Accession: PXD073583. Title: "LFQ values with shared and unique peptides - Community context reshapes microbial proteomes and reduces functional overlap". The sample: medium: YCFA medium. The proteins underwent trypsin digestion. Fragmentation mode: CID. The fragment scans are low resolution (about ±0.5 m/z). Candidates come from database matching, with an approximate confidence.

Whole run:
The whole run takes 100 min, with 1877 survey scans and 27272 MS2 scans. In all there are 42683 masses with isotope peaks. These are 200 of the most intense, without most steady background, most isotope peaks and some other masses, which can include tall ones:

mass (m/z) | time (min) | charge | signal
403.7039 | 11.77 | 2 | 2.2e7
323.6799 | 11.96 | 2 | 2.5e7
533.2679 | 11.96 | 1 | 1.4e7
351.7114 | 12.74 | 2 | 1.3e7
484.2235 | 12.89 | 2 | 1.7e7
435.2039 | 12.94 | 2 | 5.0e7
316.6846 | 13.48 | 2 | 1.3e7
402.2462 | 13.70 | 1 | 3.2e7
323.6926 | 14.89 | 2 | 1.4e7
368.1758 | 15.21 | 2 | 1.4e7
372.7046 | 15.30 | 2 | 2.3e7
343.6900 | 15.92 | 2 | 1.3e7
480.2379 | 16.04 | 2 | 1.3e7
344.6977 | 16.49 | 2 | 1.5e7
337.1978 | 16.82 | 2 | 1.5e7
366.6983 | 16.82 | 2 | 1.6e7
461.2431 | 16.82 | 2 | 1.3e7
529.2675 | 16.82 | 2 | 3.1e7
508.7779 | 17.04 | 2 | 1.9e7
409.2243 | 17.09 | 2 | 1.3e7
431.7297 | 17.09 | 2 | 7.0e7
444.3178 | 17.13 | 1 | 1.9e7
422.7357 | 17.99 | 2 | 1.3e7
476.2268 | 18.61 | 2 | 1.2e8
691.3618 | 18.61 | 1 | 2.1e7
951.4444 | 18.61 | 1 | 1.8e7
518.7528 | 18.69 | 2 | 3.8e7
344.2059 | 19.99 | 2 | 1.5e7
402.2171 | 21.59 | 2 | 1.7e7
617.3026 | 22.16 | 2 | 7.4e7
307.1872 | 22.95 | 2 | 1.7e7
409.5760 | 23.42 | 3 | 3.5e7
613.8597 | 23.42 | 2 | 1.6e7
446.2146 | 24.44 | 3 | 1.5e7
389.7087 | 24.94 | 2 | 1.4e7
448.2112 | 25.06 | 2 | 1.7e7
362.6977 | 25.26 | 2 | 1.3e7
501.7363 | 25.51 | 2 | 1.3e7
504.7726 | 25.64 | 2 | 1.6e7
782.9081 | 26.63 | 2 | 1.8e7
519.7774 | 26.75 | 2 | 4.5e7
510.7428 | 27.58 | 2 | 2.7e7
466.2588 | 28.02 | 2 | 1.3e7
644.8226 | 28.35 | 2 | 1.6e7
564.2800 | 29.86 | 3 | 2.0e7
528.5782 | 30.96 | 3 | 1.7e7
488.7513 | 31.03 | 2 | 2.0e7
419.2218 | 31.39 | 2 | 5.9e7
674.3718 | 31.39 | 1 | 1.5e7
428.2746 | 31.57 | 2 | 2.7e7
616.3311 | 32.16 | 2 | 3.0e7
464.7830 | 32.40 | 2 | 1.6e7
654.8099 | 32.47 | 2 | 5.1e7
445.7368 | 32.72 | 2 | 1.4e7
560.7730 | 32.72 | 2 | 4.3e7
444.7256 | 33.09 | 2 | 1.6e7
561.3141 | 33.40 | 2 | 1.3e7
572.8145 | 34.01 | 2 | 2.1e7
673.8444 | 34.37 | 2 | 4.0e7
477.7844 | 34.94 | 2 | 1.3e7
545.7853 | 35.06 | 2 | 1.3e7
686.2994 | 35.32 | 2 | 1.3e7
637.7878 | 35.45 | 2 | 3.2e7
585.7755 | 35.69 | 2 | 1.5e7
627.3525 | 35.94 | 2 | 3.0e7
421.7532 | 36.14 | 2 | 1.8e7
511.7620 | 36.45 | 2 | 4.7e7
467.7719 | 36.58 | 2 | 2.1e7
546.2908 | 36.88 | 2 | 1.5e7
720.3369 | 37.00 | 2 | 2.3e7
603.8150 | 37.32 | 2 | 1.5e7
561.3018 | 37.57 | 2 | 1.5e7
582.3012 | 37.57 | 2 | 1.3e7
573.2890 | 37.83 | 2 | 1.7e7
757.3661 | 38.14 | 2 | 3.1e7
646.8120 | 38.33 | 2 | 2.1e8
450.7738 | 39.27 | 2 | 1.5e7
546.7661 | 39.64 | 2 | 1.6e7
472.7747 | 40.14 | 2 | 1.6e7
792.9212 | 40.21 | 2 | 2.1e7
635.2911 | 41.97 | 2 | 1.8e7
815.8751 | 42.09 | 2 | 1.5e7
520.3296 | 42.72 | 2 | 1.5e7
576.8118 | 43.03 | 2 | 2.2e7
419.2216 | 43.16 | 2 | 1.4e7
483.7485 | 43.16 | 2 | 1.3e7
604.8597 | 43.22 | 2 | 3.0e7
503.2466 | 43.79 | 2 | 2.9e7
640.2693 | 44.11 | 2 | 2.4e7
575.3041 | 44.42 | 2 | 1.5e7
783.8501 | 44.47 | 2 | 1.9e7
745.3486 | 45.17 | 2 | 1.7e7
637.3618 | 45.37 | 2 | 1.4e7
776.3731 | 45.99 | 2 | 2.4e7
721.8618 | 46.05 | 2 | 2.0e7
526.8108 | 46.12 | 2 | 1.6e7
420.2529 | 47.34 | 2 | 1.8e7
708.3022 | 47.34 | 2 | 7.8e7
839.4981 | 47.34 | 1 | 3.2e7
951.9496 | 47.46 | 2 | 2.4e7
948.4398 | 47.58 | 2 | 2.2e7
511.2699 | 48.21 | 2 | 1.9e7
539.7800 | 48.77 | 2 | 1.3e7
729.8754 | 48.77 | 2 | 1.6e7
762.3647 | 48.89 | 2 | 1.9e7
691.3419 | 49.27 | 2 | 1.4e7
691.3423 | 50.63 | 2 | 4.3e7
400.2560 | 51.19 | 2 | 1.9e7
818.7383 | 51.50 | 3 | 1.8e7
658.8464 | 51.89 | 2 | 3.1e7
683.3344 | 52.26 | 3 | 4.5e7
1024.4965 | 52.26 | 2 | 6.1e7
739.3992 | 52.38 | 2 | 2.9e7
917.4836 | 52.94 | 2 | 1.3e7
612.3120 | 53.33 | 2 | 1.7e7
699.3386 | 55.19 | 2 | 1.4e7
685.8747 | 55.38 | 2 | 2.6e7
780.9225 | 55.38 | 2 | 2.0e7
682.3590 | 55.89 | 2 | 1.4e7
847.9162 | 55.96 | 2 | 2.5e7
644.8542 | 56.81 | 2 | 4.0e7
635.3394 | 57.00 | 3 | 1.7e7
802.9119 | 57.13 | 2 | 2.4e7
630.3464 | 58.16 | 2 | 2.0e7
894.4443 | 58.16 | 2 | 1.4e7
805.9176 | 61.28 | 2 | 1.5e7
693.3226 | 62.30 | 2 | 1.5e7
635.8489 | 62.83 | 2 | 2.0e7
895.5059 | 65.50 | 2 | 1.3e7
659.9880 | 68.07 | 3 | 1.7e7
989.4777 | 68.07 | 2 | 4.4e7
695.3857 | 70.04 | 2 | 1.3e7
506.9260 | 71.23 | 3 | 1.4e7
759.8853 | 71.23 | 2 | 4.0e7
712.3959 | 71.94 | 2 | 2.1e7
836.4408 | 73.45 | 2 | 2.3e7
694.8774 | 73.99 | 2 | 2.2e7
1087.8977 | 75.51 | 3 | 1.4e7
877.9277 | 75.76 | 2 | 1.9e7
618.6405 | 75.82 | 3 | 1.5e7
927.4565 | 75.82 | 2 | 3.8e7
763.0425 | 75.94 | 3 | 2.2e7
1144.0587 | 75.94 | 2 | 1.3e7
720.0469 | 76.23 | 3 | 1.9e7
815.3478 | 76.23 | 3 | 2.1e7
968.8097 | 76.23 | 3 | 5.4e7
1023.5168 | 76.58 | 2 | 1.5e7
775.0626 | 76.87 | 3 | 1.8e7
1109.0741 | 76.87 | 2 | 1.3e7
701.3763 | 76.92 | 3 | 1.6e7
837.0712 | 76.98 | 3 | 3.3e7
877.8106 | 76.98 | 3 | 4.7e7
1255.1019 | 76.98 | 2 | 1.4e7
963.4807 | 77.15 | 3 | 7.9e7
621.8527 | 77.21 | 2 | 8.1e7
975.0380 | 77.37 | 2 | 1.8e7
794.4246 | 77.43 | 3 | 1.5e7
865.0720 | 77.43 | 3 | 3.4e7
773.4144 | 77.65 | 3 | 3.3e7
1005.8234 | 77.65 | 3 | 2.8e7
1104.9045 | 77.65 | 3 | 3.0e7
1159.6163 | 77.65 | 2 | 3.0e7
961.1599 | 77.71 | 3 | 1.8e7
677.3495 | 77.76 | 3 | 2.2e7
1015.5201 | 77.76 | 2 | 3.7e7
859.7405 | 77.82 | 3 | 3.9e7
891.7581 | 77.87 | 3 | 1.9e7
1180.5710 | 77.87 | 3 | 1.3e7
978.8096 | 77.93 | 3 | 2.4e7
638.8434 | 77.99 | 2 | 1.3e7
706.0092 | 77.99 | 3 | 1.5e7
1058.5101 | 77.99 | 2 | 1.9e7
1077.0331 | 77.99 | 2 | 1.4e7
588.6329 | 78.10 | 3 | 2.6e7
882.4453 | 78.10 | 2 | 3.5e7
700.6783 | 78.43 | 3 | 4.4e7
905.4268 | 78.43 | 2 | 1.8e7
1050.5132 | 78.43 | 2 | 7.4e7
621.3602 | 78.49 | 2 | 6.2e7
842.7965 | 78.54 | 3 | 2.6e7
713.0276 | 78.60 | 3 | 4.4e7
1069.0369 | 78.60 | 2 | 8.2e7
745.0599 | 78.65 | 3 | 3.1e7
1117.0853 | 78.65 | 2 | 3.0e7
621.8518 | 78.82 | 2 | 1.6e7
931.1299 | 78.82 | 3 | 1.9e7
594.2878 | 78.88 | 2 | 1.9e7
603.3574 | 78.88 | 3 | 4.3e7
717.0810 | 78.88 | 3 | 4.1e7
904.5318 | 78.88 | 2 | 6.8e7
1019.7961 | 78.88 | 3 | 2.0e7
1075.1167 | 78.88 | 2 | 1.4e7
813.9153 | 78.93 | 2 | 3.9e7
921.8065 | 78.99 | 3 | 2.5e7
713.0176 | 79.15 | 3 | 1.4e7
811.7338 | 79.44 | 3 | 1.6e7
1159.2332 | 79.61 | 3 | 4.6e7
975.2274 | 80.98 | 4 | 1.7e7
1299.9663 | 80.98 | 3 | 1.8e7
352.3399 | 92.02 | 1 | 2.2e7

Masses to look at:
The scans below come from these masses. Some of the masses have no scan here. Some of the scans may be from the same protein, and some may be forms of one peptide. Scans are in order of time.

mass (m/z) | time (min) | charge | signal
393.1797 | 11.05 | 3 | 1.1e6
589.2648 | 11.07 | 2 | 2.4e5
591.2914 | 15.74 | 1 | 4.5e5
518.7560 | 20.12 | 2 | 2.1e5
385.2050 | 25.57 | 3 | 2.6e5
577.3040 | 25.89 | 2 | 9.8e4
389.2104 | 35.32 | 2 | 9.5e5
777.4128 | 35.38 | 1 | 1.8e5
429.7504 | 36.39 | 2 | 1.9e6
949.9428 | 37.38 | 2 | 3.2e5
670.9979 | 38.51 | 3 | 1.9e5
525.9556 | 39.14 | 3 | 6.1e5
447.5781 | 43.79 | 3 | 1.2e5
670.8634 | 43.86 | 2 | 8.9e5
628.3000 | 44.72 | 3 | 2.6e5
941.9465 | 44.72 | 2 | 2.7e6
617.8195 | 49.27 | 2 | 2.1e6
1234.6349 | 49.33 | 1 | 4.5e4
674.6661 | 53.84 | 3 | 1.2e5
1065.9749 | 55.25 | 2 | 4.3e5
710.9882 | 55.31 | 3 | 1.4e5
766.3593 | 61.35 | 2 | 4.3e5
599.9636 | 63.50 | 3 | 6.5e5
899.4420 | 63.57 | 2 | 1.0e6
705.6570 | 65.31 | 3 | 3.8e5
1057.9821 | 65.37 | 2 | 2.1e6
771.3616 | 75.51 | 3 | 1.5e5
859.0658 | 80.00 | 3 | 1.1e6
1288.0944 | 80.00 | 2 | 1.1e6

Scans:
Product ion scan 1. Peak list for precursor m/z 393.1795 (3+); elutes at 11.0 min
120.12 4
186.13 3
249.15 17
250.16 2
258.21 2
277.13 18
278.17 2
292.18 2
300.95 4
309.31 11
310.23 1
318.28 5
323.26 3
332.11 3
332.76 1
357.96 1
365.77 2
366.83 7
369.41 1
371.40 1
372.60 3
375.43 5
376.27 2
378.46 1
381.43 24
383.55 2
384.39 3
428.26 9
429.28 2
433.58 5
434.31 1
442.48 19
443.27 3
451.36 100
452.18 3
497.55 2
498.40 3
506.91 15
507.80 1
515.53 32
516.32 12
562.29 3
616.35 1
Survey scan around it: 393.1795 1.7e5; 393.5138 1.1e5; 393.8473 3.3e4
Ranked matches:
1. FEGNNTSGSHK | 0.99
Source protein: Tryptophan synthase beta chain (trpB, A0A1M5W8N4, Butyrivibrio fibrisolvens)
Peak assignments: y3 2+ +SHK at 186.13; y4 +G at 428.26; y5 2+ +S at 258.21; y9 2+ at 451.36; b2 +FE at 277.13; b5 +GNN at 562.29; y9-H2O 2+ at 442.48; y10-H2O 2+ at 506.91; b6-H2O 2+ at 323.26; b7-H2O 2+ at 366.83; a2 or y5-H2O 2+ at 249.15; y10 2+ or y5 at 515.53; y4 iso1 at 429.28

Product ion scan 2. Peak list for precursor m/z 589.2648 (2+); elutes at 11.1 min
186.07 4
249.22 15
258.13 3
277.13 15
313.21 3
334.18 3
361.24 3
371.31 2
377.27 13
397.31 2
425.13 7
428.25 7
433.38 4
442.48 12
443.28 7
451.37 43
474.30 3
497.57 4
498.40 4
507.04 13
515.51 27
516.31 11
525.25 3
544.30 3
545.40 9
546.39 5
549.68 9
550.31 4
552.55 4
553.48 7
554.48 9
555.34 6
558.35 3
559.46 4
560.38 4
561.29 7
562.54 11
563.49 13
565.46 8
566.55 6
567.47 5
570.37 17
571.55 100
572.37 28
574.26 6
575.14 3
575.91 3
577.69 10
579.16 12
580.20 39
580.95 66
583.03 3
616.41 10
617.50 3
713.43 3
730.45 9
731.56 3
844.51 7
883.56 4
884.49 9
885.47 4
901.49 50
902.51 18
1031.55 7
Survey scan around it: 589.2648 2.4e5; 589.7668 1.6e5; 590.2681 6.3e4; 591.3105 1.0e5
Same neutral mass as scan 1, at another charge and at about the same time. Shared peaks include that scan's b2, b5, y4 and y9 2+.
Ranked matches:
1. FEGNNTSGSHK | 0.99
Source protein: Tryptophan synthase beta chain (trpB, A0A1M5W8N4, Butyrivibrio fibrisolvens)
Peak assignments: y3 +SHK at 371.31; y4 +G at 428.25; y5 +S at 515.51; y6 +T at 616.41; y7 +N at 730.45; y8 +N at 844.51; y9 +G at 901.49; y9 2+ at 451.37; b2 +FE at 277.13; b3 +G at 334.18; b5 +NN at 562.54; b10 at 1031.55; y7-NH3 at 713.43; y9-H2O at 883.56; y9-NH3 at 884.49; y9-H2O 2+ at 442.48; y10-H2O 2+ at 507.04; b5-H2O at 544.30; b5-NH3 at 545.40; a2 at 249.22; p-H2O 2+ at 580.20; y5 iso1 at 516.31; y6 iso1 at 617.50; y7 iso1 at 731.56; y9-NH3 iso1 at 885.47; y9 iso1 at 902.51

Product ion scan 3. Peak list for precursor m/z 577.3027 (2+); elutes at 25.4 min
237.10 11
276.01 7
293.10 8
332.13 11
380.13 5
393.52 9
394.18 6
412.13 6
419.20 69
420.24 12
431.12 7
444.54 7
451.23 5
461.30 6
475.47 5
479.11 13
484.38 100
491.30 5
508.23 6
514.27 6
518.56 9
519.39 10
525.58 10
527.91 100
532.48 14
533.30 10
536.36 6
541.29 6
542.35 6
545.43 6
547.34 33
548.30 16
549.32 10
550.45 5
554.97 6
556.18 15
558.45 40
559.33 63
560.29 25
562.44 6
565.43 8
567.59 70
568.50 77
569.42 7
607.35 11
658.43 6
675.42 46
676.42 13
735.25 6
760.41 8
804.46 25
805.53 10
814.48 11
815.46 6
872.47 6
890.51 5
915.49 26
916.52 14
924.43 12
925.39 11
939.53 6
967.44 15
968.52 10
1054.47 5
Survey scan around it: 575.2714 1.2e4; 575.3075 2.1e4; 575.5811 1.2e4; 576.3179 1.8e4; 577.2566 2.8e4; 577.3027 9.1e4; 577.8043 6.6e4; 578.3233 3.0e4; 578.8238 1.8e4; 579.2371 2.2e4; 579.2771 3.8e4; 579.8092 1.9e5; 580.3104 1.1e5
Ranked matches:
1. VSYEQKPFR | 0.99
Source protein: Tryptophan synthase beta chain (trpB, A0A1M5W8N4, Butyrivibrio fibrisolvens)
Peak assignments: y3 +PFR at 419.20; y4 +K at 547.34; y5 +Q at 675.42; y6 +E at 804.46; y7 +Y at 967.44; y7 2+ at 484.38; y8 +S at 1054.47; y8 2+ at 527.91; b4 at 479.11; b5 +Q at 607.35; b6 +K at 735.25; y5-NH3 at 658.43; b3-H2O at 332.13; b4-H2O at 461.30; b7-H2O at 814.48; a4 at 451.23; p-H2O 2+ at 568.50; y3 iso1 at 420.24; y5 iso1 at 676.42; y6 iso1 at 805.53; y7 iso1 at 968.52

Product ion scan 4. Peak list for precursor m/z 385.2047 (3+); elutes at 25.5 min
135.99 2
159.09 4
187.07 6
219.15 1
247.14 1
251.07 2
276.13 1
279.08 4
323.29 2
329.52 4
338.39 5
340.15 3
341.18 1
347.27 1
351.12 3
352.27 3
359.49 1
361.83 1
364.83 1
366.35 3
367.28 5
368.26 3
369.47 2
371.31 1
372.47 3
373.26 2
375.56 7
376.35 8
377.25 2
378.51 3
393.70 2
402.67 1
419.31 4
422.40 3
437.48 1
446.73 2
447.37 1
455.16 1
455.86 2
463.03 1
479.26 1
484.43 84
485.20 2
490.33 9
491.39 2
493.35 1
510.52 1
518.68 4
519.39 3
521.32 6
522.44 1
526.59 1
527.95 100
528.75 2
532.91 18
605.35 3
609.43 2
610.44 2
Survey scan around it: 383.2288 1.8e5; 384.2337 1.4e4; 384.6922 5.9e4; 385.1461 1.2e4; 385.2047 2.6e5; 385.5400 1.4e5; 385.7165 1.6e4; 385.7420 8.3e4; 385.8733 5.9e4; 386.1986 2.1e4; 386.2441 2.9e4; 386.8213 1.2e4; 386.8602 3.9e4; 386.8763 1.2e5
Same neutral mass as scan 3, at another charge and at about the same time. Shared peaks include that scan's y3, y7 2+ and y8 2+.
Ranked matches:
1. VSYEQKPFR | 0.99
Source protein: Tryptophan synthase beta chain (trpB, A0A1M5W8N4, Butyrivibrio fibrisolvens)
Peak assignments: y3 +PFR at 419.31; y5 2+ +QK at 338.39; y7 2+ +YE at 484.43; y8 2+ +S at 527.95; b2 +VS at 187.07; b8 2+ at 490.33; a2 at 159.09

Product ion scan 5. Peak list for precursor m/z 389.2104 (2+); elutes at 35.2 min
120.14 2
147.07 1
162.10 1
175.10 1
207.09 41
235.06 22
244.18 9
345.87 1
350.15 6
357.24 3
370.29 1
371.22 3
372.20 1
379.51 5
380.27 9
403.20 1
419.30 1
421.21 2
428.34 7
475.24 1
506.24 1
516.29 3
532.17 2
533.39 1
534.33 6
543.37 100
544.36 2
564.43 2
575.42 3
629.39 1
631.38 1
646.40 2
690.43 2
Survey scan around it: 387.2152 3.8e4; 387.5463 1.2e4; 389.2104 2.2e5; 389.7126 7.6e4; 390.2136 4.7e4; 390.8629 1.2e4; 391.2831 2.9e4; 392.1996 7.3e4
Ranked matches:
1. SFDALPK | 0.99
Source protein: Tryptophan synthase beta chain (trpB, A0A1M5W8N4, Butyrivibrio fibrisolvens)
Peak assignments: y2 +PK at 244.18; y3 +L at 357.24; y4 +A at 428.34; y5 +D at 543.37; y6 +F at 690.43; b2 +SF at 235.06; b3 +D at 350.15; b4 +A at 421.21; b5 +L at 534.33; b6 +P at 631.38; b5-H2O at 516.29; a2 at 207.09; p-H2O 2+ at 380.27; y5 iso1 at 544.36

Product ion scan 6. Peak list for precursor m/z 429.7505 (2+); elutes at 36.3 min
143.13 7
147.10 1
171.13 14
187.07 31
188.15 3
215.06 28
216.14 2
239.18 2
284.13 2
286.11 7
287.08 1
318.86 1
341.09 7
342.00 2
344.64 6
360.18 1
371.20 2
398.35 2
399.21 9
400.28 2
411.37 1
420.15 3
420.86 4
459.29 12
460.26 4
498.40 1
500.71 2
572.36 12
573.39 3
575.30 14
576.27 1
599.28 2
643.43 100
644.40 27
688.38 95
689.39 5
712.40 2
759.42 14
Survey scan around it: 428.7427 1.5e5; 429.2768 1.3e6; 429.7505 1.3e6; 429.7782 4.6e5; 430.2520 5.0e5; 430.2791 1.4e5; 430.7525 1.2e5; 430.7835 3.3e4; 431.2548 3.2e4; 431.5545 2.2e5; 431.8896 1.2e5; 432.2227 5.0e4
Ranked matches:
1. VAIDEALK | 0.99
Source protein: Tryptophan synthase beta chain (trpB, A0A1M5W8N4, Butyrivibrio fibrisolvens)
Peak assignments: y1 +K at 147.10; y5 at 575.30; y6 +I at 688.38; y6 2+ at 344.64; y7 +A at 759.42; b2 +VA at 171.13; b3 +I at 284.13; b4 +D at 399.21; b6 +EA at 599.28; b7 +L at 712.40; a2 at 143.13; p-H2O 2+ at 420.86; b4 iso1 at 400.28; y5 iso1 at 576.27; y6 iso1 at 689.39

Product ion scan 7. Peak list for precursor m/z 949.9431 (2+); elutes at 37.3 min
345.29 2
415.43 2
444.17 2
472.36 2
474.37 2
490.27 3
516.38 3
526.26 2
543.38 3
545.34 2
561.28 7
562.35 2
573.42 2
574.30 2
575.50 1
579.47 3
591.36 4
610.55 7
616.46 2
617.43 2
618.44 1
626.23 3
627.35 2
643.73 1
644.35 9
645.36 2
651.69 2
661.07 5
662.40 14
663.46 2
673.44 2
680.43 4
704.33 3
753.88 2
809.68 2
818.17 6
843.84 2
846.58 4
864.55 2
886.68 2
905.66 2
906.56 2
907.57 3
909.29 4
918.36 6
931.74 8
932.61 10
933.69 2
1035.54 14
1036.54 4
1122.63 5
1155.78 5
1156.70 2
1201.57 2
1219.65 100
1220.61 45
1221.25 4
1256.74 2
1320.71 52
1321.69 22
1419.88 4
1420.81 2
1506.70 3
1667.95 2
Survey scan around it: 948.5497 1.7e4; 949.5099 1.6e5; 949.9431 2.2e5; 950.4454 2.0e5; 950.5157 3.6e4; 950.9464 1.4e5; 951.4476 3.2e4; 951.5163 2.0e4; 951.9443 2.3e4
Ranked matches:
1. TYGASVTPSPSM(+15.99)ETEIGR | 0.99
Source protein: Tryptophan synthase beta chain (trpB, A0A1M5W8N4, Butyrivibrio fibrisolvens)
Peak assignments: y3 +IGR at 345.29; y4 +E at 474.37; y6 +ET at 704.33; y9 +PSM(+15.99) at 1035.54; y10 +S at 1122.63; y11 +P at 1219.65; y11 2+ at 610.55; y12 +T at 1320.71; y12 2+ at 661.07; y13 +V at 1419.88; y14 +S at 1506.70; y16 2+ +GA at 818.17; b6 at 579.47; b7 +T at 680.43; b9 +PS at 864.55; b6-H2O at 561.28; b7-H2O at 662.40; b9-H2O at 846.58; b6-H2O iso1 at 562.35; b7-H2O iso1 at 663.46; y9 iso1 at 1036.54; y11 iso1 at 1220.61; y12 iso1 at 1321.69; y13 iso1 at 1420.81

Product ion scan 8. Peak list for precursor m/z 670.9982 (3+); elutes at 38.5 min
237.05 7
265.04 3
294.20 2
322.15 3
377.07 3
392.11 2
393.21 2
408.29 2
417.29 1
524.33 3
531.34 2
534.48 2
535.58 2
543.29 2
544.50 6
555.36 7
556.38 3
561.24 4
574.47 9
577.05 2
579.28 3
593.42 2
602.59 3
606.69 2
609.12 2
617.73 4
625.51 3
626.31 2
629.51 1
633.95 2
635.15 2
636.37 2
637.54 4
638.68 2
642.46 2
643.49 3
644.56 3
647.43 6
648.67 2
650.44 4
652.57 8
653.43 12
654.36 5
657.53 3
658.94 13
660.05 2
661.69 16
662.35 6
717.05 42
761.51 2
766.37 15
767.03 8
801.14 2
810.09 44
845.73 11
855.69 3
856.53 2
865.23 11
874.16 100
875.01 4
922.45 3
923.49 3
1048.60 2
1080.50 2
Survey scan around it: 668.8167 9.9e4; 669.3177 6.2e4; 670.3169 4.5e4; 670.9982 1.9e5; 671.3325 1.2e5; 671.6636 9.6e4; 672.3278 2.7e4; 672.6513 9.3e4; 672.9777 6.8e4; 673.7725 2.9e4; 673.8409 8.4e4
Against scan 7, this peptide measures about 112.10 Da heavier. Shared peaks include that scan's b6. Shifted by that mass, divided by the ion's charge: that scan's y12 2+ to 717.05 (y13 2+ here), y16 2+ to 874.16 (y17 2+ here).
Ranked matches:
1. TYGASVTPSPSMETEIGRK | 0.99
Source protein: Tryptophan synthase beta chain (trpB, A0A1M5W8N4, Butyrivibrio fibrisolvens)
Peak assignments: y10 2+ at 574.47; y11 2+ +S at 617.73; y13 2+ +TP at 717.05; y14 2+ +V at 766.37; y15 2+ +S at 810.09; y16 2+ +A at 845.73; y17 2+ +G at 874.16; b2 +TY at 265.04; b3 +G at 322.15; b6 +ASV at 579.28; b11 at 1048.60; y17-H2O 2+ at 865.23; b6-H2O at 561.24; b7-H2O at 662.35

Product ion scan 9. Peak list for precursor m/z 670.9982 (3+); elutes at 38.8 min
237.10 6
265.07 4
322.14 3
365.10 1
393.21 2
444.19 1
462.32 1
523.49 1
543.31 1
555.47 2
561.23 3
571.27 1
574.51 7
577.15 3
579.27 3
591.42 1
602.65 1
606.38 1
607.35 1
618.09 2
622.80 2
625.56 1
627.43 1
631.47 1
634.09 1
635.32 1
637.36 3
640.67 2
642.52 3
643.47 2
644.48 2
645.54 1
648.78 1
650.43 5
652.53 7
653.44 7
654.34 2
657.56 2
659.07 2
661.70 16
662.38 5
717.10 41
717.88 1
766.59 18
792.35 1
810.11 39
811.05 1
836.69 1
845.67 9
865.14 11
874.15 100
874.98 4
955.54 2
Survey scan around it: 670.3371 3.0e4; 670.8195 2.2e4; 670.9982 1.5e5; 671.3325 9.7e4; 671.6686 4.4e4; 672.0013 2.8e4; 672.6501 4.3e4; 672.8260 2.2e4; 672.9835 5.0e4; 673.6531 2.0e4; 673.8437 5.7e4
The same precursor as scan 8 and at about the same time. Shared peaks include scan 8's b3, b6, y10 2+, y13 2+, y14 2+, y15 2+, y16 2+ and y17 2+.
Ranked matches:
1. TYGASVTPSPSMETEIGRK | 0.99
Source protein: Tryptophan synthase beta chain (trpB, A0A1M5W8N4, Butyrivibrio fibrisolvens)
Peak assignments: y10 2+ at 574.51; y13 2+ +TPS at 717.10; y14 2+ +V at 766.59; y15 2+ +S at 810.11; y16 2+ +A at 845.67; y17 2+ +G at 874.15; b2 +TY at 265.07; b3 +G at 322.14; b4 +A at 393.21; b6 +SV at 579.27; y17-H2O 2+ at 865.14; b6-H2O at 561.23; b7-H2O at 662.38

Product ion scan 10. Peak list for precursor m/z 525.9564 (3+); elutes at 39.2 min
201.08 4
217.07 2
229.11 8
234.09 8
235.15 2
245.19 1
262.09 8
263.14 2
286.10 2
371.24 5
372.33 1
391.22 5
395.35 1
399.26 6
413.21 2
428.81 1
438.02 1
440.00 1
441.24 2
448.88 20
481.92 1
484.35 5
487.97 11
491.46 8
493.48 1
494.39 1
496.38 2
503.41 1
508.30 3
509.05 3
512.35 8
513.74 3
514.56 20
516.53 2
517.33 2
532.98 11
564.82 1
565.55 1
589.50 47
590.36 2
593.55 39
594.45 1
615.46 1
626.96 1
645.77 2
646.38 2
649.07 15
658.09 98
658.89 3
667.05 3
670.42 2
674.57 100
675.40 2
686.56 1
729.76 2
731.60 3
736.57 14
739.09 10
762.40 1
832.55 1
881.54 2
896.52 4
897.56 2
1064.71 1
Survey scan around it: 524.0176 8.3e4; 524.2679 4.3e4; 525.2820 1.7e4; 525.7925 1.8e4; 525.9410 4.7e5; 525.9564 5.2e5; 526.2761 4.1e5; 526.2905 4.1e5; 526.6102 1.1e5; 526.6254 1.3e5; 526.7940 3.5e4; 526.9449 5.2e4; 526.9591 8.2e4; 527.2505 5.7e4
Ranked matches:
1. VEGILPAPESSHAIR | 0.99
Source protein: Tryptophan synthase beta chain (trpB, A0A1M5W8N4, Butyrivibrio fibrisolvens)
Peak assignments: y4 at 496.38; y6 +SS at 670.42; y8 +PE at 896.52; y8 2+ at 448.88; y10 2+ +PA at 532.98; y11 2+ +L at 589.50; y13 2+ +GI at 674.57; y14 2+ +E at 739.09; b2 +VE at 229.11; b4 +GI at 399.26; b5 +L at 512.35; y7-H2O 2+ at 391.22; a2 at 201.08; a4 at 371.24; y8 iso1 at 897.56

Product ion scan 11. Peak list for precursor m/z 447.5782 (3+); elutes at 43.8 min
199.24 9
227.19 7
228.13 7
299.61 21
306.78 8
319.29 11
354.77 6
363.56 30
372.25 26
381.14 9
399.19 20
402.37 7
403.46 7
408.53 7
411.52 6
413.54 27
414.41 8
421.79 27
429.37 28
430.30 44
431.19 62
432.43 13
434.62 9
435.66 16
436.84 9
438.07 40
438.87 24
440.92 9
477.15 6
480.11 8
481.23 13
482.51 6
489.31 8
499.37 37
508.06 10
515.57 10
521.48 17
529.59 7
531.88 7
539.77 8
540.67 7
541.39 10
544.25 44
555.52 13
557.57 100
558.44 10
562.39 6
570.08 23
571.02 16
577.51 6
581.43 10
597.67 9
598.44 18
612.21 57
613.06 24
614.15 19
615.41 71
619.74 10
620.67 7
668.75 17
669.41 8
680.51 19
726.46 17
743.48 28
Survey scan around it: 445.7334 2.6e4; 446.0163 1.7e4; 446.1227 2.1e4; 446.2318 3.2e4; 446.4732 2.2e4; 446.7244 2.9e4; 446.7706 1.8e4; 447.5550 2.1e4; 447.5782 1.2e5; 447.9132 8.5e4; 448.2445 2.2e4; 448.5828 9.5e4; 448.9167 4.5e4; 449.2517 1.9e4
Ranked matches:
1. LNSAIVQAYYAK | 0.99
Source protein: Tryptophan synthase beta chain (trpB, A0A1M5W8N4, Butyrivibrio fibrisolvens)
Peak assignments: y3 +YAK at 381.14; y4 +Y at 544.25; y5 +A at 615.41; y6 +Q at 743.48; y6 2+ at 372.25; y7 2+ +V at 421.79; y10 2+ +SAI at 557.57; b5 at 499.37; b6 +V at 598.44; b7 +Q at 726.46; b10 2+ +AYY at 562.39; b7-H2O 2+ at 354.77

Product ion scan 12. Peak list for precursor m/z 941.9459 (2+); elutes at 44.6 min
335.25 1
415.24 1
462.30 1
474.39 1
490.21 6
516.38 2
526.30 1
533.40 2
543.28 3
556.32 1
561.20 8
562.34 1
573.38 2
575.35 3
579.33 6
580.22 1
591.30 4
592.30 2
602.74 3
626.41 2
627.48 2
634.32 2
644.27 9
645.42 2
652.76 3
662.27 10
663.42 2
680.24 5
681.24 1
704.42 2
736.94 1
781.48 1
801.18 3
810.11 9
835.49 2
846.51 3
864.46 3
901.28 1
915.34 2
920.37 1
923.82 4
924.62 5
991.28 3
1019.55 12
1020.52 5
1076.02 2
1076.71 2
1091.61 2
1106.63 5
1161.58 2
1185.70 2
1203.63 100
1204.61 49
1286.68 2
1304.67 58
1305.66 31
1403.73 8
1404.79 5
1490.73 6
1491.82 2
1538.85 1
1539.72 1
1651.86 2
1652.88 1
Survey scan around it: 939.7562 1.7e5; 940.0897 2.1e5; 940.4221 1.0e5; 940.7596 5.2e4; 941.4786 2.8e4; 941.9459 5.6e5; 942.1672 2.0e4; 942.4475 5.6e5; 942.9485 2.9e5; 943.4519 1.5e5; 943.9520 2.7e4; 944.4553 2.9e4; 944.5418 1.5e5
Compared with scan 7, this peptide measures about 15.99 Da lighter. The peaks in common include scan 7's b6, b7, b9 and y6. Moved by the same mass: that scan's y9 to 1019.55, y10 to 1106.63, y11 to 1203.63, y12 to 1304.67, y13 to 1403.73.
Ranked matches:
1. TYGASVTPSPSMETEIGR | 0.99
Source protein: Tryptophan synthase beta chain (trpB, A0A1M5W8N4, Butyrivibrio fibrisolvens)
Peak assignments: y5 at 575.35; y6 +E at 704.42; y7 +M at 835.49; y9 +PS at 1019.55; y10 +S at 1106.63; y11 +P at 1203.63; y12 +T at 1304.67; y13 +V at 1403.73; y14 +S at 1490.73; y16 2+ +GA at 810.11; b6 at 579.33; b7 +T at 680.24; b9 +PS at 864.46; b16 at 1651.86; b5-H2O at 462.30; b6-H2O at 561.20; b7-H2O at 662.27; b9-H2O at 846.51; b12-H2O at 1161.58; y12-H2O 2+ or y12-NH3 2+ at 644.27; b6-H2O iso1 at 562.34; b6 iso1 at 580.22; b7-H2O iso1 at 663.42; b7 iso1 at 681.24; y11 iso1 at 1204.61; y12 iso1 at 1305.66; y13 iso1 at 1404.79; y14 iso1 at 1491.82; b16 iso1 at 1652.88

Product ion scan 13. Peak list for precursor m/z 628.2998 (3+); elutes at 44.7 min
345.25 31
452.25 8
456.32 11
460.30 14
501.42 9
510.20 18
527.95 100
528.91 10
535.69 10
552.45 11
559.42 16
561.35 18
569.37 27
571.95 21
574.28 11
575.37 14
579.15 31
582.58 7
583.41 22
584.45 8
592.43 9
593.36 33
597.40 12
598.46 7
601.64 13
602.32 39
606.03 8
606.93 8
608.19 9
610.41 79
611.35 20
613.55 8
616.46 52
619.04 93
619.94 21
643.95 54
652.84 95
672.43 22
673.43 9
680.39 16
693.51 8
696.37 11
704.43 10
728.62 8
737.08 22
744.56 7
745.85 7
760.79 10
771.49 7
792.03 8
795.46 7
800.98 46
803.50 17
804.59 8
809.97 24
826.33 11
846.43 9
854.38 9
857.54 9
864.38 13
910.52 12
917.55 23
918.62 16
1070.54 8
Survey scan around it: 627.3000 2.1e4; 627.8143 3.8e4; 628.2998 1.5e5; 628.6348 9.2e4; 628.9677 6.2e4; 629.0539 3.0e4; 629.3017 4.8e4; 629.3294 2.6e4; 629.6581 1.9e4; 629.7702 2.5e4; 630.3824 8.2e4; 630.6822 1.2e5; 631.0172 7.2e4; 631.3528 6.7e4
Same neutral mass as scan 12, at another charge and at about the same time. Recurring here: that scan's b6, b7, b9, y5, y6 and y16 2+.
Ranked matches:
1. TYGASVTPSPSMETEIGR | 0.90
Source protein: Tryptophan synthase beta chain (trpB, A0A1M5W8N4, Butyrivibrio fibrisolvens)
Peak assignments: y3 +IGR at 345.25; y5 +TE at 575.37; y6 +E at 704.43; y9 2+ +PSM at 510.20; y11 2+ +PS at 602.32; y12 2+ +T at 652.84; y14 2+ +SV at 745.85; y16 2+ +GA at 809.97; b6 at 579.15; b7 +T at 680.39; b9 +PS at 864.38; b16 2+ at 826.33; y4-H2O at 456.32; b6-H2O at 561.35; b14-H2O 2+ at 696.37; a5 at 452.25

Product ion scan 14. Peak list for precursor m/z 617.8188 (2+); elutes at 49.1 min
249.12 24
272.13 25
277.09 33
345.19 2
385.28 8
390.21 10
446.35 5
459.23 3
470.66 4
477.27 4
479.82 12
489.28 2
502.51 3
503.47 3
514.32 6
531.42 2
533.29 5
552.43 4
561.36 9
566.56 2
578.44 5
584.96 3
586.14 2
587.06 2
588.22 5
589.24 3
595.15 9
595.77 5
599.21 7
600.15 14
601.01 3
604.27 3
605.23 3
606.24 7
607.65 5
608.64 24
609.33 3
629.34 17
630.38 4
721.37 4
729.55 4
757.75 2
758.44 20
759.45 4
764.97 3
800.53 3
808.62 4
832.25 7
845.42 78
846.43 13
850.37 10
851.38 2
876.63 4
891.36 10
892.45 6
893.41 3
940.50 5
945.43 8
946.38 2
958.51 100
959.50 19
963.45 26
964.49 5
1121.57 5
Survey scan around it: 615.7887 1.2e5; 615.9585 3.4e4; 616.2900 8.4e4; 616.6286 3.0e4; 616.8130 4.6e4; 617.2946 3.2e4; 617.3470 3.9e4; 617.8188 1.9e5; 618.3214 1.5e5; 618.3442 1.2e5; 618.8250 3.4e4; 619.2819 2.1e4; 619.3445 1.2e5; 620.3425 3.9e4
Ranked matches:
1. IYLSEDEIPR | 0.99
Source protein: Tryptophan synthase beta chain (trpB, A0A1M5W8N4, Butyrivibrio fibrisolvens)
Peak assignments: y2 +PR at 272.13; y3 +I at 385.28; y4 +E at 514.32; y5 +D at 629.34; y6 +E at 758.44; y7 +S at 845.42; y8 +L at 958.51; y8 2+ at 479.82; y9 +Y at 1121.57; y9 2+ at 561.36; b2 +IY at 277.09; b3 +L at 390.21; b4 +S at 477.27; b5 +E at 606.24; b6 +D at 721.37; b7 +E at 850.37; b8 +I at 963.45; y8-H2O at 940.50; b4-H2O at 459.23; b5-H2O at 588.22; b8-H2O at 945.43; a2 at 249.12; p-H2O 2+ at 608.64; y5 iso1 at 630.38; y6 iso1 at 759.45; y7 iso1 at 846.43; b7 iso1 at 851.38; b8-H2O iso1 at 946.38; y8 iso1 at 959.50; b8 iso1 at 964.49

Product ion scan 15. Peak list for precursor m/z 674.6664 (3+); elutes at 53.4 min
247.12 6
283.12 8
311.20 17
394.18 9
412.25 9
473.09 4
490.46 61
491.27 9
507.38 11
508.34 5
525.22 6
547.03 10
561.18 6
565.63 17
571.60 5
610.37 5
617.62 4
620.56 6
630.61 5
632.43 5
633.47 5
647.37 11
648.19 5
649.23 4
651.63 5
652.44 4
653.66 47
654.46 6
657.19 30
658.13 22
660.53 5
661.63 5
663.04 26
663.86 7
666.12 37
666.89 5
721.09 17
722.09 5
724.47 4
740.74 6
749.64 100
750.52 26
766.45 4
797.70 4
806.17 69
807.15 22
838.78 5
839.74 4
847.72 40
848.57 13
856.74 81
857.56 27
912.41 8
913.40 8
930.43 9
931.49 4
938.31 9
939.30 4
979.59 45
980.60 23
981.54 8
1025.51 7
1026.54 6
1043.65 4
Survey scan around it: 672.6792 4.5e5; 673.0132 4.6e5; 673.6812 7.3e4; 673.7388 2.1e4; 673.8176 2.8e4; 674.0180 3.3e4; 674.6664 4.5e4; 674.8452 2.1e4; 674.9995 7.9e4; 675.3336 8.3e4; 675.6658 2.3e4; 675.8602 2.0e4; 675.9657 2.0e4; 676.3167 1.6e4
Ranked matches:
1. M(+15.99)YTLGSNFIPSANHAGGLR | 0.99
Source protein: Tryptophan synthase beta chain (trpB, A0A1M5W8N4, Butyrivibrio fibrisolvens)
Peak assignments: y6 at 610.37; y7 +N at 724.47; y10 +PSA at 979.59; y10 2+ at 490.46; y11 2+ +I at 547.03; y12 2+ +F at 620.56; y14 2+ +SN at 721.09; y15 2+ +G at 749.64; y16 2+ +L at 806.17; y17 2+ +T at 856.74; y18 2+ +Y at 938.31; b2 +M(+15.99)Y at 311.20; b3 +T at 412.25; b4 +L at 525.22; b8 at 930.43; b9 +I at 1043.65; y17-H2O 2+ at 847.72; b3-H2O at 394.18; b4-H2O at 507.38; b8-H2O at 912.41; b9-H2O at 1025.51; a2 at 283.12; b4-H2O iso1 at 508.34; b8 iso1 at 931.49; y10 iso1 at 980.60

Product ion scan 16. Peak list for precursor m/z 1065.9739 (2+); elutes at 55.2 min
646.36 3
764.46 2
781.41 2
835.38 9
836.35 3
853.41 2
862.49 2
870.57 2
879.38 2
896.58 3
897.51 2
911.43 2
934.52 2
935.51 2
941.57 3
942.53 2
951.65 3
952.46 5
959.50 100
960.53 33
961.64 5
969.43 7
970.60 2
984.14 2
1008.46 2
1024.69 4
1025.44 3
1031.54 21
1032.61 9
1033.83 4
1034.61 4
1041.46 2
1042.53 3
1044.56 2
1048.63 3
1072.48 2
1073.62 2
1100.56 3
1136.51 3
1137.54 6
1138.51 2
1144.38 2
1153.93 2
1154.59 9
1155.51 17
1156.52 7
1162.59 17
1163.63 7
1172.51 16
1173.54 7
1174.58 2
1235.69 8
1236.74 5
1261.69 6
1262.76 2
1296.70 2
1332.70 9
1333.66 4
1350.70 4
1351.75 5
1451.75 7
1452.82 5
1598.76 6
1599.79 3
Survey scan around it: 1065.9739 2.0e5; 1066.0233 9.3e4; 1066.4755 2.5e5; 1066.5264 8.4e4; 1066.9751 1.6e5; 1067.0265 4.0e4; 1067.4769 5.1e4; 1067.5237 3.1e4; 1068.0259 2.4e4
Ranked matches:
1. FNDGVM(+15.99)TDYIPTDEELQK | 0.90
Source protein: Tryptophan synthase beta chain (trpB, A0A1M5W8N4, Butyrivibrio fibrisolvens)
Peak assignments: y5 at 646.36; y7 +TD at 862.49; y8 +P at 959.50; y10 +YI at 1235.69; y11 +D at 1350.70; y12 +T at 1451.75; y13 +M(+15.99) at 1598.76; b7 at 781.41; b10 +DYI at 1172.51; y8-H2O at 941.57; y11-H2O at 1332.70; b8-NH3 at 879.38; b9-H2O at 1041.46; b10-H2O at 1154.59; b10-NH3 at 1155.51; a9 at 1031.54; y8 iso1 at 960.53; b10-NH3 iso1 at 1156.52; b10 iso1 at 1173.54; y10 iso1 at 1236.74; y12 iso1 at 1452.82; y13 iso1 at 1599.79

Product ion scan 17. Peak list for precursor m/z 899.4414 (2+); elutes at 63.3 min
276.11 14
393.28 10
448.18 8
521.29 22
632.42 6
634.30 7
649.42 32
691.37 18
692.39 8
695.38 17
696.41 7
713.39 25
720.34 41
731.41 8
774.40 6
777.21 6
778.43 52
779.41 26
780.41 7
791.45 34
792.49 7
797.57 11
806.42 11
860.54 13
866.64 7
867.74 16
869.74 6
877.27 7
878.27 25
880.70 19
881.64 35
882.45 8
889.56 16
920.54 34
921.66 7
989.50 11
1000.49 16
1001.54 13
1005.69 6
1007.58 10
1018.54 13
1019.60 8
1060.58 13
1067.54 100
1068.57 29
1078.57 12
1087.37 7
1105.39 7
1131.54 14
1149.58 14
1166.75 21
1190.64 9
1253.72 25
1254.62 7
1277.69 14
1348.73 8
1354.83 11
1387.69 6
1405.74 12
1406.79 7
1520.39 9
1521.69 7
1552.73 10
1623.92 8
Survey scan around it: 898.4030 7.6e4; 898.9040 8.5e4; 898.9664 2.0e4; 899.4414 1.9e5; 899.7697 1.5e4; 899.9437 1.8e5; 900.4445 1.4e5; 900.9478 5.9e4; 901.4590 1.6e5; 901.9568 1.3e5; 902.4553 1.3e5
Ranked matches:
1. SVEQTSVFEAAQQFAR | 0.99
Source protein: Tryptophan synthase beta chain (trpB, A0A1M5W8N4, Butyrivibrio fibrisolvens)
Peak assignments: y3 +FAR at 393.28; y4 +Q at 521.29; y5 +Q at 649.42; y6 +A at 720.34; y7 +A at 791.45; y8 +E at 920.54; y9 +F at 1067.54; y10 +V at 1166.75; y11 +S at 1253.72; y12 +T at 1354.83; y14 2+ +EQ at 806.42; b7 at 731.41; b8 +F at 878.27; b9 +E at 1007.58; b10 +A at 1078.57; b11 +A at 1149.58; b12 +Q at 1277.69; b13 +Q at 1405.74; b14 +F at 1552.73; b15 +A at 1623.92; y7-NH3 at 774.40; y14-H2O 2+ at 797.57; b7-H2O at 713.39; b8-H2O at 860.54; b9-H2O at 989.50; b10-H2O at 1060.58; b11-H2O at 1131.54; b13-H2O at 1387.69; y7 iso1 at 792.49; y8 iso1 at 921.66; y9 iso1 at 1068.57; y11 iso1 at 1254.62; b13 iso1 at 1406.79

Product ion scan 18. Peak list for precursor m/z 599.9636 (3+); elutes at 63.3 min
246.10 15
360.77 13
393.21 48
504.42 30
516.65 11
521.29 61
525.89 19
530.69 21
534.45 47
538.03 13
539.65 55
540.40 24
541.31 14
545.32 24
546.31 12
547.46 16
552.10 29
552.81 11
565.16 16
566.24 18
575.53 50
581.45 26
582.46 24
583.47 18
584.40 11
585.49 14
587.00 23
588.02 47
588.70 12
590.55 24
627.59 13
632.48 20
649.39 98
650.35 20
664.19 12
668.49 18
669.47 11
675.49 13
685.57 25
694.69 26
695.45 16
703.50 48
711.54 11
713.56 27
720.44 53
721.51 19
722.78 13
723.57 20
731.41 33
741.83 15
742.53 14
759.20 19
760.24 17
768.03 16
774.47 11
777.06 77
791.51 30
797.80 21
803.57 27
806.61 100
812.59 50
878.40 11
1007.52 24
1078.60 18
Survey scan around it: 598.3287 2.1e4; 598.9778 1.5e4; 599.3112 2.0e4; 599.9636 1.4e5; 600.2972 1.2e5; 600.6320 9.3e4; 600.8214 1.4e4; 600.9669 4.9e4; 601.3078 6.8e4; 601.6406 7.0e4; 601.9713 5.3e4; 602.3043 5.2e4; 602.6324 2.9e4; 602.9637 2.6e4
The same neutral mass as scan 17, at another charge and at about the same time. The peaks in common include that scan's b9, b10, y3, y4, y5, y6, y7 and y14 2+.
Ranked matches:
1. SVEQTSVFEAAQQFAR | 0.99
Source protein: Tryptophan synthase beta chain (trpB, A0A1M5W8N4, Butyrivibrio fibrisolvens)
Peak assignments: y2 +AR at 246.10; y3 +F at 393.21; y4 +Q at 521.29; y5 +Q at 649.39; y6 +A at 720.44; y6 2+ at 360.77; y7 +A at 791.51; y9 2+ +FE at 534.45; y11 2+ +SV at 627.59; y13 2+ +QT at 741.83; y14 2+ +E at 806.61; b5 at 545.32; b7 +SV at 731.41; b8 +F at 878.40; b9 +E at 1007.52; b9 2+ at 504.42; b10 +A at 1078.60; b10 2+ at 539.65; b11 2+ +A at 575.53; b13 2+ +QQ at 703.50; b14 2+ +F at 777.06; b15 2+ +A at 812.59; y7-NH3 at 774.47; b14-H2O 2+ at 768.03; b15-H2O 2+ at 803.57; y5 iso1 at 650.35; y6 iso1 at 721.51

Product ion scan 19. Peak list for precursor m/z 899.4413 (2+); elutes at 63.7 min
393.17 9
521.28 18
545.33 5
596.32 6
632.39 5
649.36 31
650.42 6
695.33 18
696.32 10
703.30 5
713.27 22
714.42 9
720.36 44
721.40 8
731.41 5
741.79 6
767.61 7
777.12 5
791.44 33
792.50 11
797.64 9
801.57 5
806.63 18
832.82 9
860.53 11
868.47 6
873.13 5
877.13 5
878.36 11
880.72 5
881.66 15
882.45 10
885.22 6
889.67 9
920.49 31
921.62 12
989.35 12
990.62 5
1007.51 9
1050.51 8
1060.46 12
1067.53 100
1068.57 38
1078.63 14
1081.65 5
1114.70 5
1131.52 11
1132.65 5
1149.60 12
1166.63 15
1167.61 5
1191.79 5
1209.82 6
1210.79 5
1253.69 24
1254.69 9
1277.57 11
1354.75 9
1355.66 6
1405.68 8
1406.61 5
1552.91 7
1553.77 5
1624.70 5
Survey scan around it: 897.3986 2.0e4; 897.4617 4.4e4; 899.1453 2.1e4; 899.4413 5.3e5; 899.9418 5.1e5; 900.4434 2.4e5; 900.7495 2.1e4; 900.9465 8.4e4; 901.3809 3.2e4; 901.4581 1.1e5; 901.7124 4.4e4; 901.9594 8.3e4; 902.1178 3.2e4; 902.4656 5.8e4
The same precursor as scan 17 and at about the same time. Recurring here: that scan's y6, y7, y8, y9, y10, y11, y12 and y14 2+.
Ranked matches:
1. SVEQTSVFEAAQQFAR | 0.99
Source protein: Tryptophan synthase beta chain (trpB, A0A1M5W8N4, Butyrivibrio fibrisolvens)
Peak assignments: y3 +FAR at 393.17; y4 +Q at 521.28; y5 +Q at 649.36; y6 +A at 720.36; y7 +A at 791.44; y8 +E at 920.49; y9 +F at 1067.53; y10 +V at 1166.63; y11 +S at 1253.69; y12 +T at 1354.75; y13 2+ +Q at 741.79; y14 2+ +E at 806.63; b5 at 545.33; b7 +SV at 731.41; b8 +F at 878.36; b9 +E at 1007.51; b10 +A at 1078.63; b11 +A at 1149.60; b12 +Q at 1277.57; b13 +Q at 1405.68; b14 +F at 1552.91; y14-H2O 2+ at 797.64; b7-H2O at 713.27; b8-H2O at 860.53; b10-H2O at 1060.46; b11-H2O at 1131.52; y5 iso1 at 650.42; y6 iso1 at 721.40; y7 iso1 at 792.50; y8 iso1 at 921.62; y9 iso1 at 1068.57; y10 iso1 at 1167.61; y11 iso1 at 1254.69; y12 iso1 at 1355.66; b13 iso1 at 1406.61; b14 iso1 at 1553.77

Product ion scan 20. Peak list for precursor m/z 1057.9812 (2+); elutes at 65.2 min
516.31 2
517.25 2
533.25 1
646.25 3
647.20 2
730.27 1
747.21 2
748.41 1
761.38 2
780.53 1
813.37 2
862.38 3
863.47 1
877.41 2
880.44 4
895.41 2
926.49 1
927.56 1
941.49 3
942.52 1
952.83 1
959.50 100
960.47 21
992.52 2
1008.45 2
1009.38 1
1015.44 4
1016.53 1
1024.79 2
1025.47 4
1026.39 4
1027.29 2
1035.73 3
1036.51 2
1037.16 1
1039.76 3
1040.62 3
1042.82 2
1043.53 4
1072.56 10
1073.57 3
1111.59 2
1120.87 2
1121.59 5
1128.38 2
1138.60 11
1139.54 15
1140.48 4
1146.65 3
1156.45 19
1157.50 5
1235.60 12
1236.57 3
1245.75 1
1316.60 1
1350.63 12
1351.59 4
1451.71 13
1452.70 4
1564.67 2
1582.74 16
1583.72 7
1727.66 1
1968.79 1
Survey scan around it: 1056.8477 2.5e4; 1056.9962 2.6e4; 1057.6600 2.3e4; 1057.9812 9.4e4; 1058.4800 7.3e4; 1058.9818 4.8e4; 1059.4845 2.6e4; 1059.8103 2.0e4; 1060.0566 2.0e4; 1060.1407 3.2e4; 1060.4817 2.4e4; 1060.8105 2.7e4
Relative to scan 16, the neutral mass is about 15.99 Da lighter. Shared peaks include that scan's y8, y10, y11 and y12. Moved by the same mass: scan 16's b10 to 1156.45, y13 to 1582.74.
Ranked matches:
1. FNDGVMTDYIPTDEELQK | 0.99
Source protein: Tryptophan synthase beta chain (trpB, A0A1M5W8N4, Butyrivibrio fibrisolvens)
Peak assignments: y6 at 761.38; y8 +PT at 959.50; y9 +I at 1072.56; y10 +Y at 1235.60; y11 +D at 1350.63; y12 +T at 1451.71; y13 +M at 1582.74; b5 at 533.25; b8 +MTD at 880.44; b9 +Y at 1043.53; b10 +I at 1156.45; y8-H2O at 941.49; b9-H2O at 1025.47; b10-H2O at 1138.60; b10-NH3 at 1139.54; a9 at 1015.44; y8 iso1 at 960.47; y9 iso1 at 1073.57; b10-NH3 iso1 at 1140.48; b10 iso1 at 1157.50; y11 iso1 at 1351.59; y13 iso1 at 1583.72

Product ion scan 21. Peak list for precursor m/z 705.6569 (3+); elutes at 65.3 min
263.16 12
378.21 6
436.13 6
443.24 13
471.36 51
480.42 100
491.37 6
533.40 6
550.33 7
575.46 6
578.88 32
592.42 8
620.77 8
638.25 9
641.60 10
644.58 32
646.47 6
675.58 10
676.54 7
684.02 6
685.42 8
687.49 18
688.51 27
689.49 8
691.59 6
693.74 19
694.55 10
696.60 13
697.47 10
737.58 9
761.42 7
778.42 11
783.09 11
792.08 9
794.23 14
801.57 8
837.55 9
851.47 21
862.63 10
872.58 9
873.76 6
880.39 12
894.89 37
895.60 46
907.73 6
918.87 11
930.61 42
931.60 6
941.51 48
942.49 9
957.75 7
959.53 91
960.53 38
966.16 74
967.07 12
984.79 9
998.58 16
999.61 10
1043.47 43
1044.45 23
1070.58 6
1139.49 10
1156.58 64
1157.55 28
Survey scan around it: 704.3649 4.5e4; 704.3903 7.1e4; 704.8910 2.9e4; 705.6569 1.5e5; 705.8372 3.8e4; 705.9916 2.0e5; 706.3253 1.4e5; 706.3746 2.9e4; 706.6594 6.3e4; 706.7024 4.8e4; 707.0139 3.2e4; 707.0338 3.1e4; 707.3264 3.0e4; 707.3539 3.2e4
Same neutral mass as scan 20, at another charge and at about the same time. Shared peaks include scan 20's b5, b8, b9, b10, y6 and y8.
Ranked matches:
1. FNDGVMTDYIPTDEELQK | 0.99
Source protein: Tryptophan synthase beta chain (trpB, A0A1M5W8N4, Butyrivibrio fibrisolvens)
Peak assignments: y5 at 646.47; y6 +D at 761.42; y7 +T at 862.63; y8 +P at 959.53; y8 2+ at 480.42; y13 2+ at 792.08; b5 at 533.40; b8 +MTD at 880.39; b9 +Y at 1043.47; b10 +I at 1156.58; b10 2+ at 578.88; y13-H2O 2+ at 783.09; y17 2+ or b17 2+ at 984.79; y8 iso1 at 960.53; b9 iso1 at 1044.45; b10 iso1 at 1157.55

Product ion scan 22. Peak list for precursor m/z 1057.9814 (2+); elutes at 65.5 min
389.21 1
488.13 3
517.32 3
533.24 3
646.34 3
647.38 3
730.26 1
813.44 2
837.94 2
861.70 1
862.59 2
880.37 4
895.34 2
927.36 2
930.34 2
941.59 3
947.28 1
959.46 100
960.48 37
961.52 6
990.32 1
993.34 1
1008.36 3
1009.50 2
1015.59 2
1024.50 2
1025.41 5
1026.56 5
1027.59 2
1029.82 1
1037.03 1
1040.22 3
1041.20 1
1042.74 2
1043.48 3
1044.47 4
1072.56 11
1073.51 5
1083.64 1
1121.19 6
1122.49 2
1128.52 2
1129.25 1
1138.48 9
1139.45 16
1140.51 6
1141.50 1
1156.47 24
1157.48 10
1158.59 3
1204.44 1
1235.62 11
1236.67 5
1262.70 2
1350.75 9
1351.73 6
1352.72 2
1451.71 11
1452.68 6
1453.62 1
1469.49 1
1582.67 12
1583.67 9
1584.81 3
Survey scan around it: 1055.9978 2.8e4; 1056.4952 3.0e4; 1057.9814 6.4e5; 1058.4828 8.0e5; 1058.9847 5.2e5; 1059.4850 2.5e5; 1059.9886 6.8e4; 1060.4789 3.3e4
The same precursor as scan 20 and at about the same time. The peaks in common include that scan's b9, b10, y8, y9, y10, y11, y12 and y13.
Ranked matches:
1. FNDGVMTDYIPTDEELQK | 0.99
Source protein: Tryptophan synthase beta chain (trpB, A0A1M5W8N4, Butyrivibrio fibrisolvens)
Peak assignments: y4 at 517.32; y8 at 959.46; y9 +I at 1072.56; y10 +Y at 1235.62; y11 +D at 1350.75; y12 +T at 1451.71; y13 +M at 1582.67; y16 2+ +DGV at 927.36; b5 at 533.24; b8 +MTD at 880.37; b9 +Y at 1043.48; b10 +I at 1156.47; y8-H2O at 941.59; b6-NH3 at 647.38; b9-H2O at 1025.41; b10-H2O at 1138.48; b10-NH3 at 1139.45; y8 iso1 at 960.48; y9 iso1 at 1073.51; b10-NH3 iso1 at 1140.51; b10 iso1 at 1157.48; y11 iso1 at 1351.73; y13 iso1 at 1583.67

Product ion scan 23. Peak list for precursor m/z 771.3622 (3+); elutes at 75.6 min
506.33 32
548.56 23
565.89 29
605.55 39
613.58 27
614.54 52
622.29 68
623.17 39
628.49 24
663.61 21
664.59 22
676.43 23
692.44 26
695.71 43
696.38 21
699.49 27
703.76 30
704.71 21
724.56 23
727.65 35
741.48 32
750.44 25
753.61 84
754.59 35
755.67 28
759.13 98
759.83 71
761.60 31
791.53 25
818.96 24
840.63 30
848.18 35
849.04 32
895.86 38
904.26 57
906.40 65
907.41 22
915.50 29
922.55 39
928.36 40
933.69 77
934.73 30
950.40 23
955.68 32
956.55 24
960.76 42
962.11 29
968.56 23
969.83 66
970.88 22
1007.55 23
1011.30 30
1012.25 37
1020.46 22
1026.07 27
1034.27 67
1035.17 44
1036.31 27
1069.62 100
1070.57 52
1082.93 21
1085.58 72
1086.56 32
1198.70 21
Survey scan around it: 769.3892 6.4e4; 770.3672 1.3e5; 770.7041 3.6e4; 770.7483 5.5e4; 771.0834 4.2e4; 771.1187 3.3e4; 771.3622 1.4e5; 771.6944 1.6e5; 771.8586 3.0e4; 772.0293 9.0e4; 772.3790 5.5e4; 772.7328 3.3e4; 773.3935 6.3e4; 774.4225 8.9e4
Ranked matches:
1. YHGM(+15.99)SPILSQLYDDGLMEAR | 0.98
Source protein: Tryptophan synthase beta chain (trpB, A0A1M5W8N4, Butyrivibrio fibrisolvens)
Peak assignments: y4 at 506.33; y6 +GL at 676.43; y7 +D at 791.53; y8 +D at 906.40; y12 2+ at 699.49; b8 at 915.50; b10 2+ +SQ at 565.89; b11 2+ +L at 622.29; b12 2+ +Y at 703.76; b13 2+ +D at 761.60; b14 2+ +D at 818.96; b17 2+ +GLM at 969.83; b18 2+ +E at 1034.27; b16 2+ or y16 2+ at 904.26; b19 2+ or y9 at 1069.62; y8 iso1 at 907.41

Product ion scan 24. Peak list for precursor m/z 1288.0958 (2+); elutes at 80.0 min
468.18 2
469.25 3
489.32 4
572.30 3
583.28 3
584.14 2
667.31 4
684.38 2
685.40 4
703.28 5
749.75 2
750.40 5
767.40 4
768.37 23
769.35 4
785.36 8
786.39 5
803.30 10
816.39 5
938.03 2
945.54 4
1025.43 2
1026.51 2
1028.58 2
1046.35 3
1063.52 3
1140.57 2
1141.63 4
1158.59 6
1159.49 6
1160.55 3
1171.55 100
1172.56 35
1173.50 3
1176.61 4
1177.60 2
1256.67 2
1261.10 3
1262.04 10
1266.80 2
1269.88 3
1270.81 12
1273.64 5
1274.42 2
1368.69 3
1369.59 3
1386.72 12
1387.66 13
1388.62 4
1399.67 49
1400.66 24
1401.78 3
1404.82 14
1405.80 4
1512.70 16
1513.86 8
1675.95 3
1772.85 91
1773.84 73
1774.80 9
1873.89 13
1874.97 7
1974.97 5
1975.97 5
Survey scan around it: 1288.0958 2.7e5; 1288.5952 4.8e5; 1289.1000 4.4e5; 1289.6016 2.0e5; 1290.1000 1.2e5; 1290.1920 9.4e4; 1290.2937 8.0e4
Ranked matches:
1. QELDDTTPYIDIPEEIMDFYK | 0.99
Source protein: Tryptophan synthase beta chain (trpB, A0A1M5W8N4, Butyrivibrio fibrisolvens)
Peak assignments: y4 at 572.30; y5 +M at 703.28; y6 +I at 816.39; y7 +E at 945.54; y9 +PE at 1171.55; y11 +DI at 1399.67; y12 +I at 1512.70; y14 +PY at 1772.85; y15 +T at 1873.89; y16 +T at 1974.97; b7 at 803.30; b9 +PY at 1063.52; b10 +I at 1176.61; b12 +DI at 1404.82; y10-H2O at 1266.80; b4-H2O at 468.18; b4-NH3 at 469.25; b5-H2O at 583.28; b6-H2O at 684.38; b7-H2O at 785.36; b9-NH3 at 1046.35; b10-H2O at 1158.59; b11-H2O at 1273.64; b12-H2O at 1386.72; b12-NH3 at 1387.66; y9 iso1 at 1172.56; b10 iso1 at 1177.60; b12-NH3 iso1 at 1388.62; y11 iso1 at 1400.66; b12 iso1 at 1405.80; y12 iso1 at 1513.86; y14 iso1 at 1773.84; y15 iso1 at 1874.97

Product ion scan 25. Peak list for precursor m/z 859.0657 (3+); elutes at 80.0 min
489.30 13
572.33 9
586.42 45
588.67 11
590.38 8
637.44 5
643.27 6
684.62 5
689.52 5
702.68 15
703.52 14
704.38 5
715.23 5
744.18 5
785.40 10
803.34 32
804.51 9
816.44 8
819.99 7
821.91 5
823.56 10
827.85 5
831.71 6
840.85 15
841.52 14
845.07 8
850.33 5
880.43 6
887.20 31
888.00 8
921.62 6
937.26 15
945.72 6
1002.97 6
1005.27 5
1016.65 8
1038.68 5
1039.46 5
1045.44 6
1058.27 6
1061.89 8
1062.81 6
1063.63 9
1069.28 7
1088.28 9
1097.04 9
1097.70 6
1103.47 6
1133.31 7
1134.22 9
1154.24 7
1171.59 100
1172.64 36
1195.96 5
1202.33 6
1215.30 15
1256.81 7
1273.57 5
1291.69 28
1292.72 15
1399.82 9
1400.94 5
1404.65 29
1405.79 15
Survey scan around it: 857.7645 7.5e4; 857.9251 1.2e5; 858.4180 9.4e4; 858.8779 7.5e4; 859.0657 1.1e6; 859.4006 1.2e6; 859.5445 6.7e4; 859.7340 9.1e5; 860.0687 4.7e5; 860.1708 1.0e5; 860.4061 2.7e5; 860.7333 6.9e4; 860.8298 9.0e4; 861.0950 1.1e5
Same neutral mass as scan 24, at another charge and at about the same time. Shared peaks include that scan's b7, b9, b12, y4, y6, y7, y9 and y11.
Ranked matches:
1. QELDDTTPYIDIPEEIMDFYK | 0.99
Source protein: Tryptophan synthase beta chain (trpB, A0A1M5W8N4, Butyrivibrio fibrisolvens)
Peak assignments: y4 at 572.33; y6 +IM at 816.44; y7 +E at 945.72; y9 +PE at 1171.59; y9 2+ at 586.42; y11 +DI at 1399.82; y14 2+ +PYI at 887.20; b7 at 803.34; b9 +PY at 1063.63; b11 +ID at 1291.69; b12 +I at 1404.65; b16 2+ at 937.26; b7-H2O at 785.40; b11-H2O 2+ at 637.44; b20 2+ or y20-H2O 2+ at 1215.30; b7 iso1 at 804.51; y9 iso1 at 1172.64; b11 iso1 at 1292.72; y11 iso1 at 1400.94; b12 iso1 at 1405.79

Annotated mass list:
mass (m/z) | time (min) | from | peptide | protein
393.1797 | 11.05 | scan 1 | FEGNNTSGSHK | trpB
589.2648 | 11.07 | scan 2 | FEGNNTSGSHK | trpB
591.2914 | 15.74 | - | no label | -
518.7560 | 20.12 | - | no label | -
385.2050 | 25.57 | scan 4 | VSYEQKPFR | trpB
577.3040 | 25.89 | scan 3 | VSYEQKPFR | trpB
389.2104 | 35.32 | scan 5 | SFDALPK | trpB
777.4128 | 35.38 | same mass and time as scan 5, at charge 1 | SFDALPK | trpB
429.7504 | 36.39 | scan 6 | VAIDEALK | trpB
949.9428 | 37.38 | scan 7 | TYGASVTPSPSM(+15.99)ETEIGR | trpB
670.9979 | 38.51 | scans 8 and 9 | TYGASVTPSPSMETEIGRK | trpB
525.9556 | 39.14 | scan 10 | VEGILPAPESSHAIR | trpB
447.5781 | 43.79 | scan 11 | LNSAIVQAYYAK | trpB
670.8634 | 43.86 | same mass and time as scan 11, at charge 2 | LNSAIVQAYYAK | trpB
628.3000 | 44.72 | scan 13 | TYGASVTPSPSMETEIGR | trpB
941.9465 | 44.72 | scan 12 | TYGASVTPSPSMETEIGR | trpB
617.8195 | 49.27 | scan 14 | IYLSEDEIPR | trpB
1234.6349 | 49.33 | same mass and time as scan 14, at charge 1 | IYLSEDEIPR | trpB
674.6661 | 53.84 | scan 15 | M(+15.99)YTLGSNFIPSANHAGGLR | trpB
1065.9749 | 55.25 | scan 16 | FNDGVM(+15.99)TDYIPTDEELQK | trpB
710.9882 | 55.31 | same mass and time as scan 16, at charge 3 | FNDGVM(+15.99)TDYIPTDEELQK | trpB
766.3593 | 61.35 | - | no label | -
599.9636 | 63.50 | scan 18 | SVEQTSVFEAAQQFAR | trpB
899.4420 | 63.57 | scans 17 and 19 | SVEQTSVFEAAQQFAR | trpB
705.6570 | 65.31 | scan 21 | FNDGVMTDYIPTDEELQK | trpB
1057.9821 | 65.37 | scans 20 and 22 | FNDGVMTDYIPTDEELQK | trpB
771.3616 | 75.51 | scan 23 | YHGM(+15.99)SPILSQLYDDGLMEAR | trpB
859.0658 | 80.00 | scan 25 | QELDDTTPYIDIPEEIMDFYK | trpB
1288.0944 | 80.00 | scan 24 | QELDDTTPYIDIPEEIMDFYK | trpB

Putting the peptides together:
- Scans 1, 2, 3, 4, 5, 6, 7, 8, 9, 10, 11, 12, 13, 14, 15, 16, 17, 18, 19, 20, 21, 22, 23, 24 and 25: 14 peptides of Tryptophan synthase beta chain (trpB, A0A1M5W8N4, Butyrivibrio fibrisolvens). These scans cover residues 11-20, 61-81, 108-130, 168-176, 182-200, 327-404 and 432-456 of its 459 residues.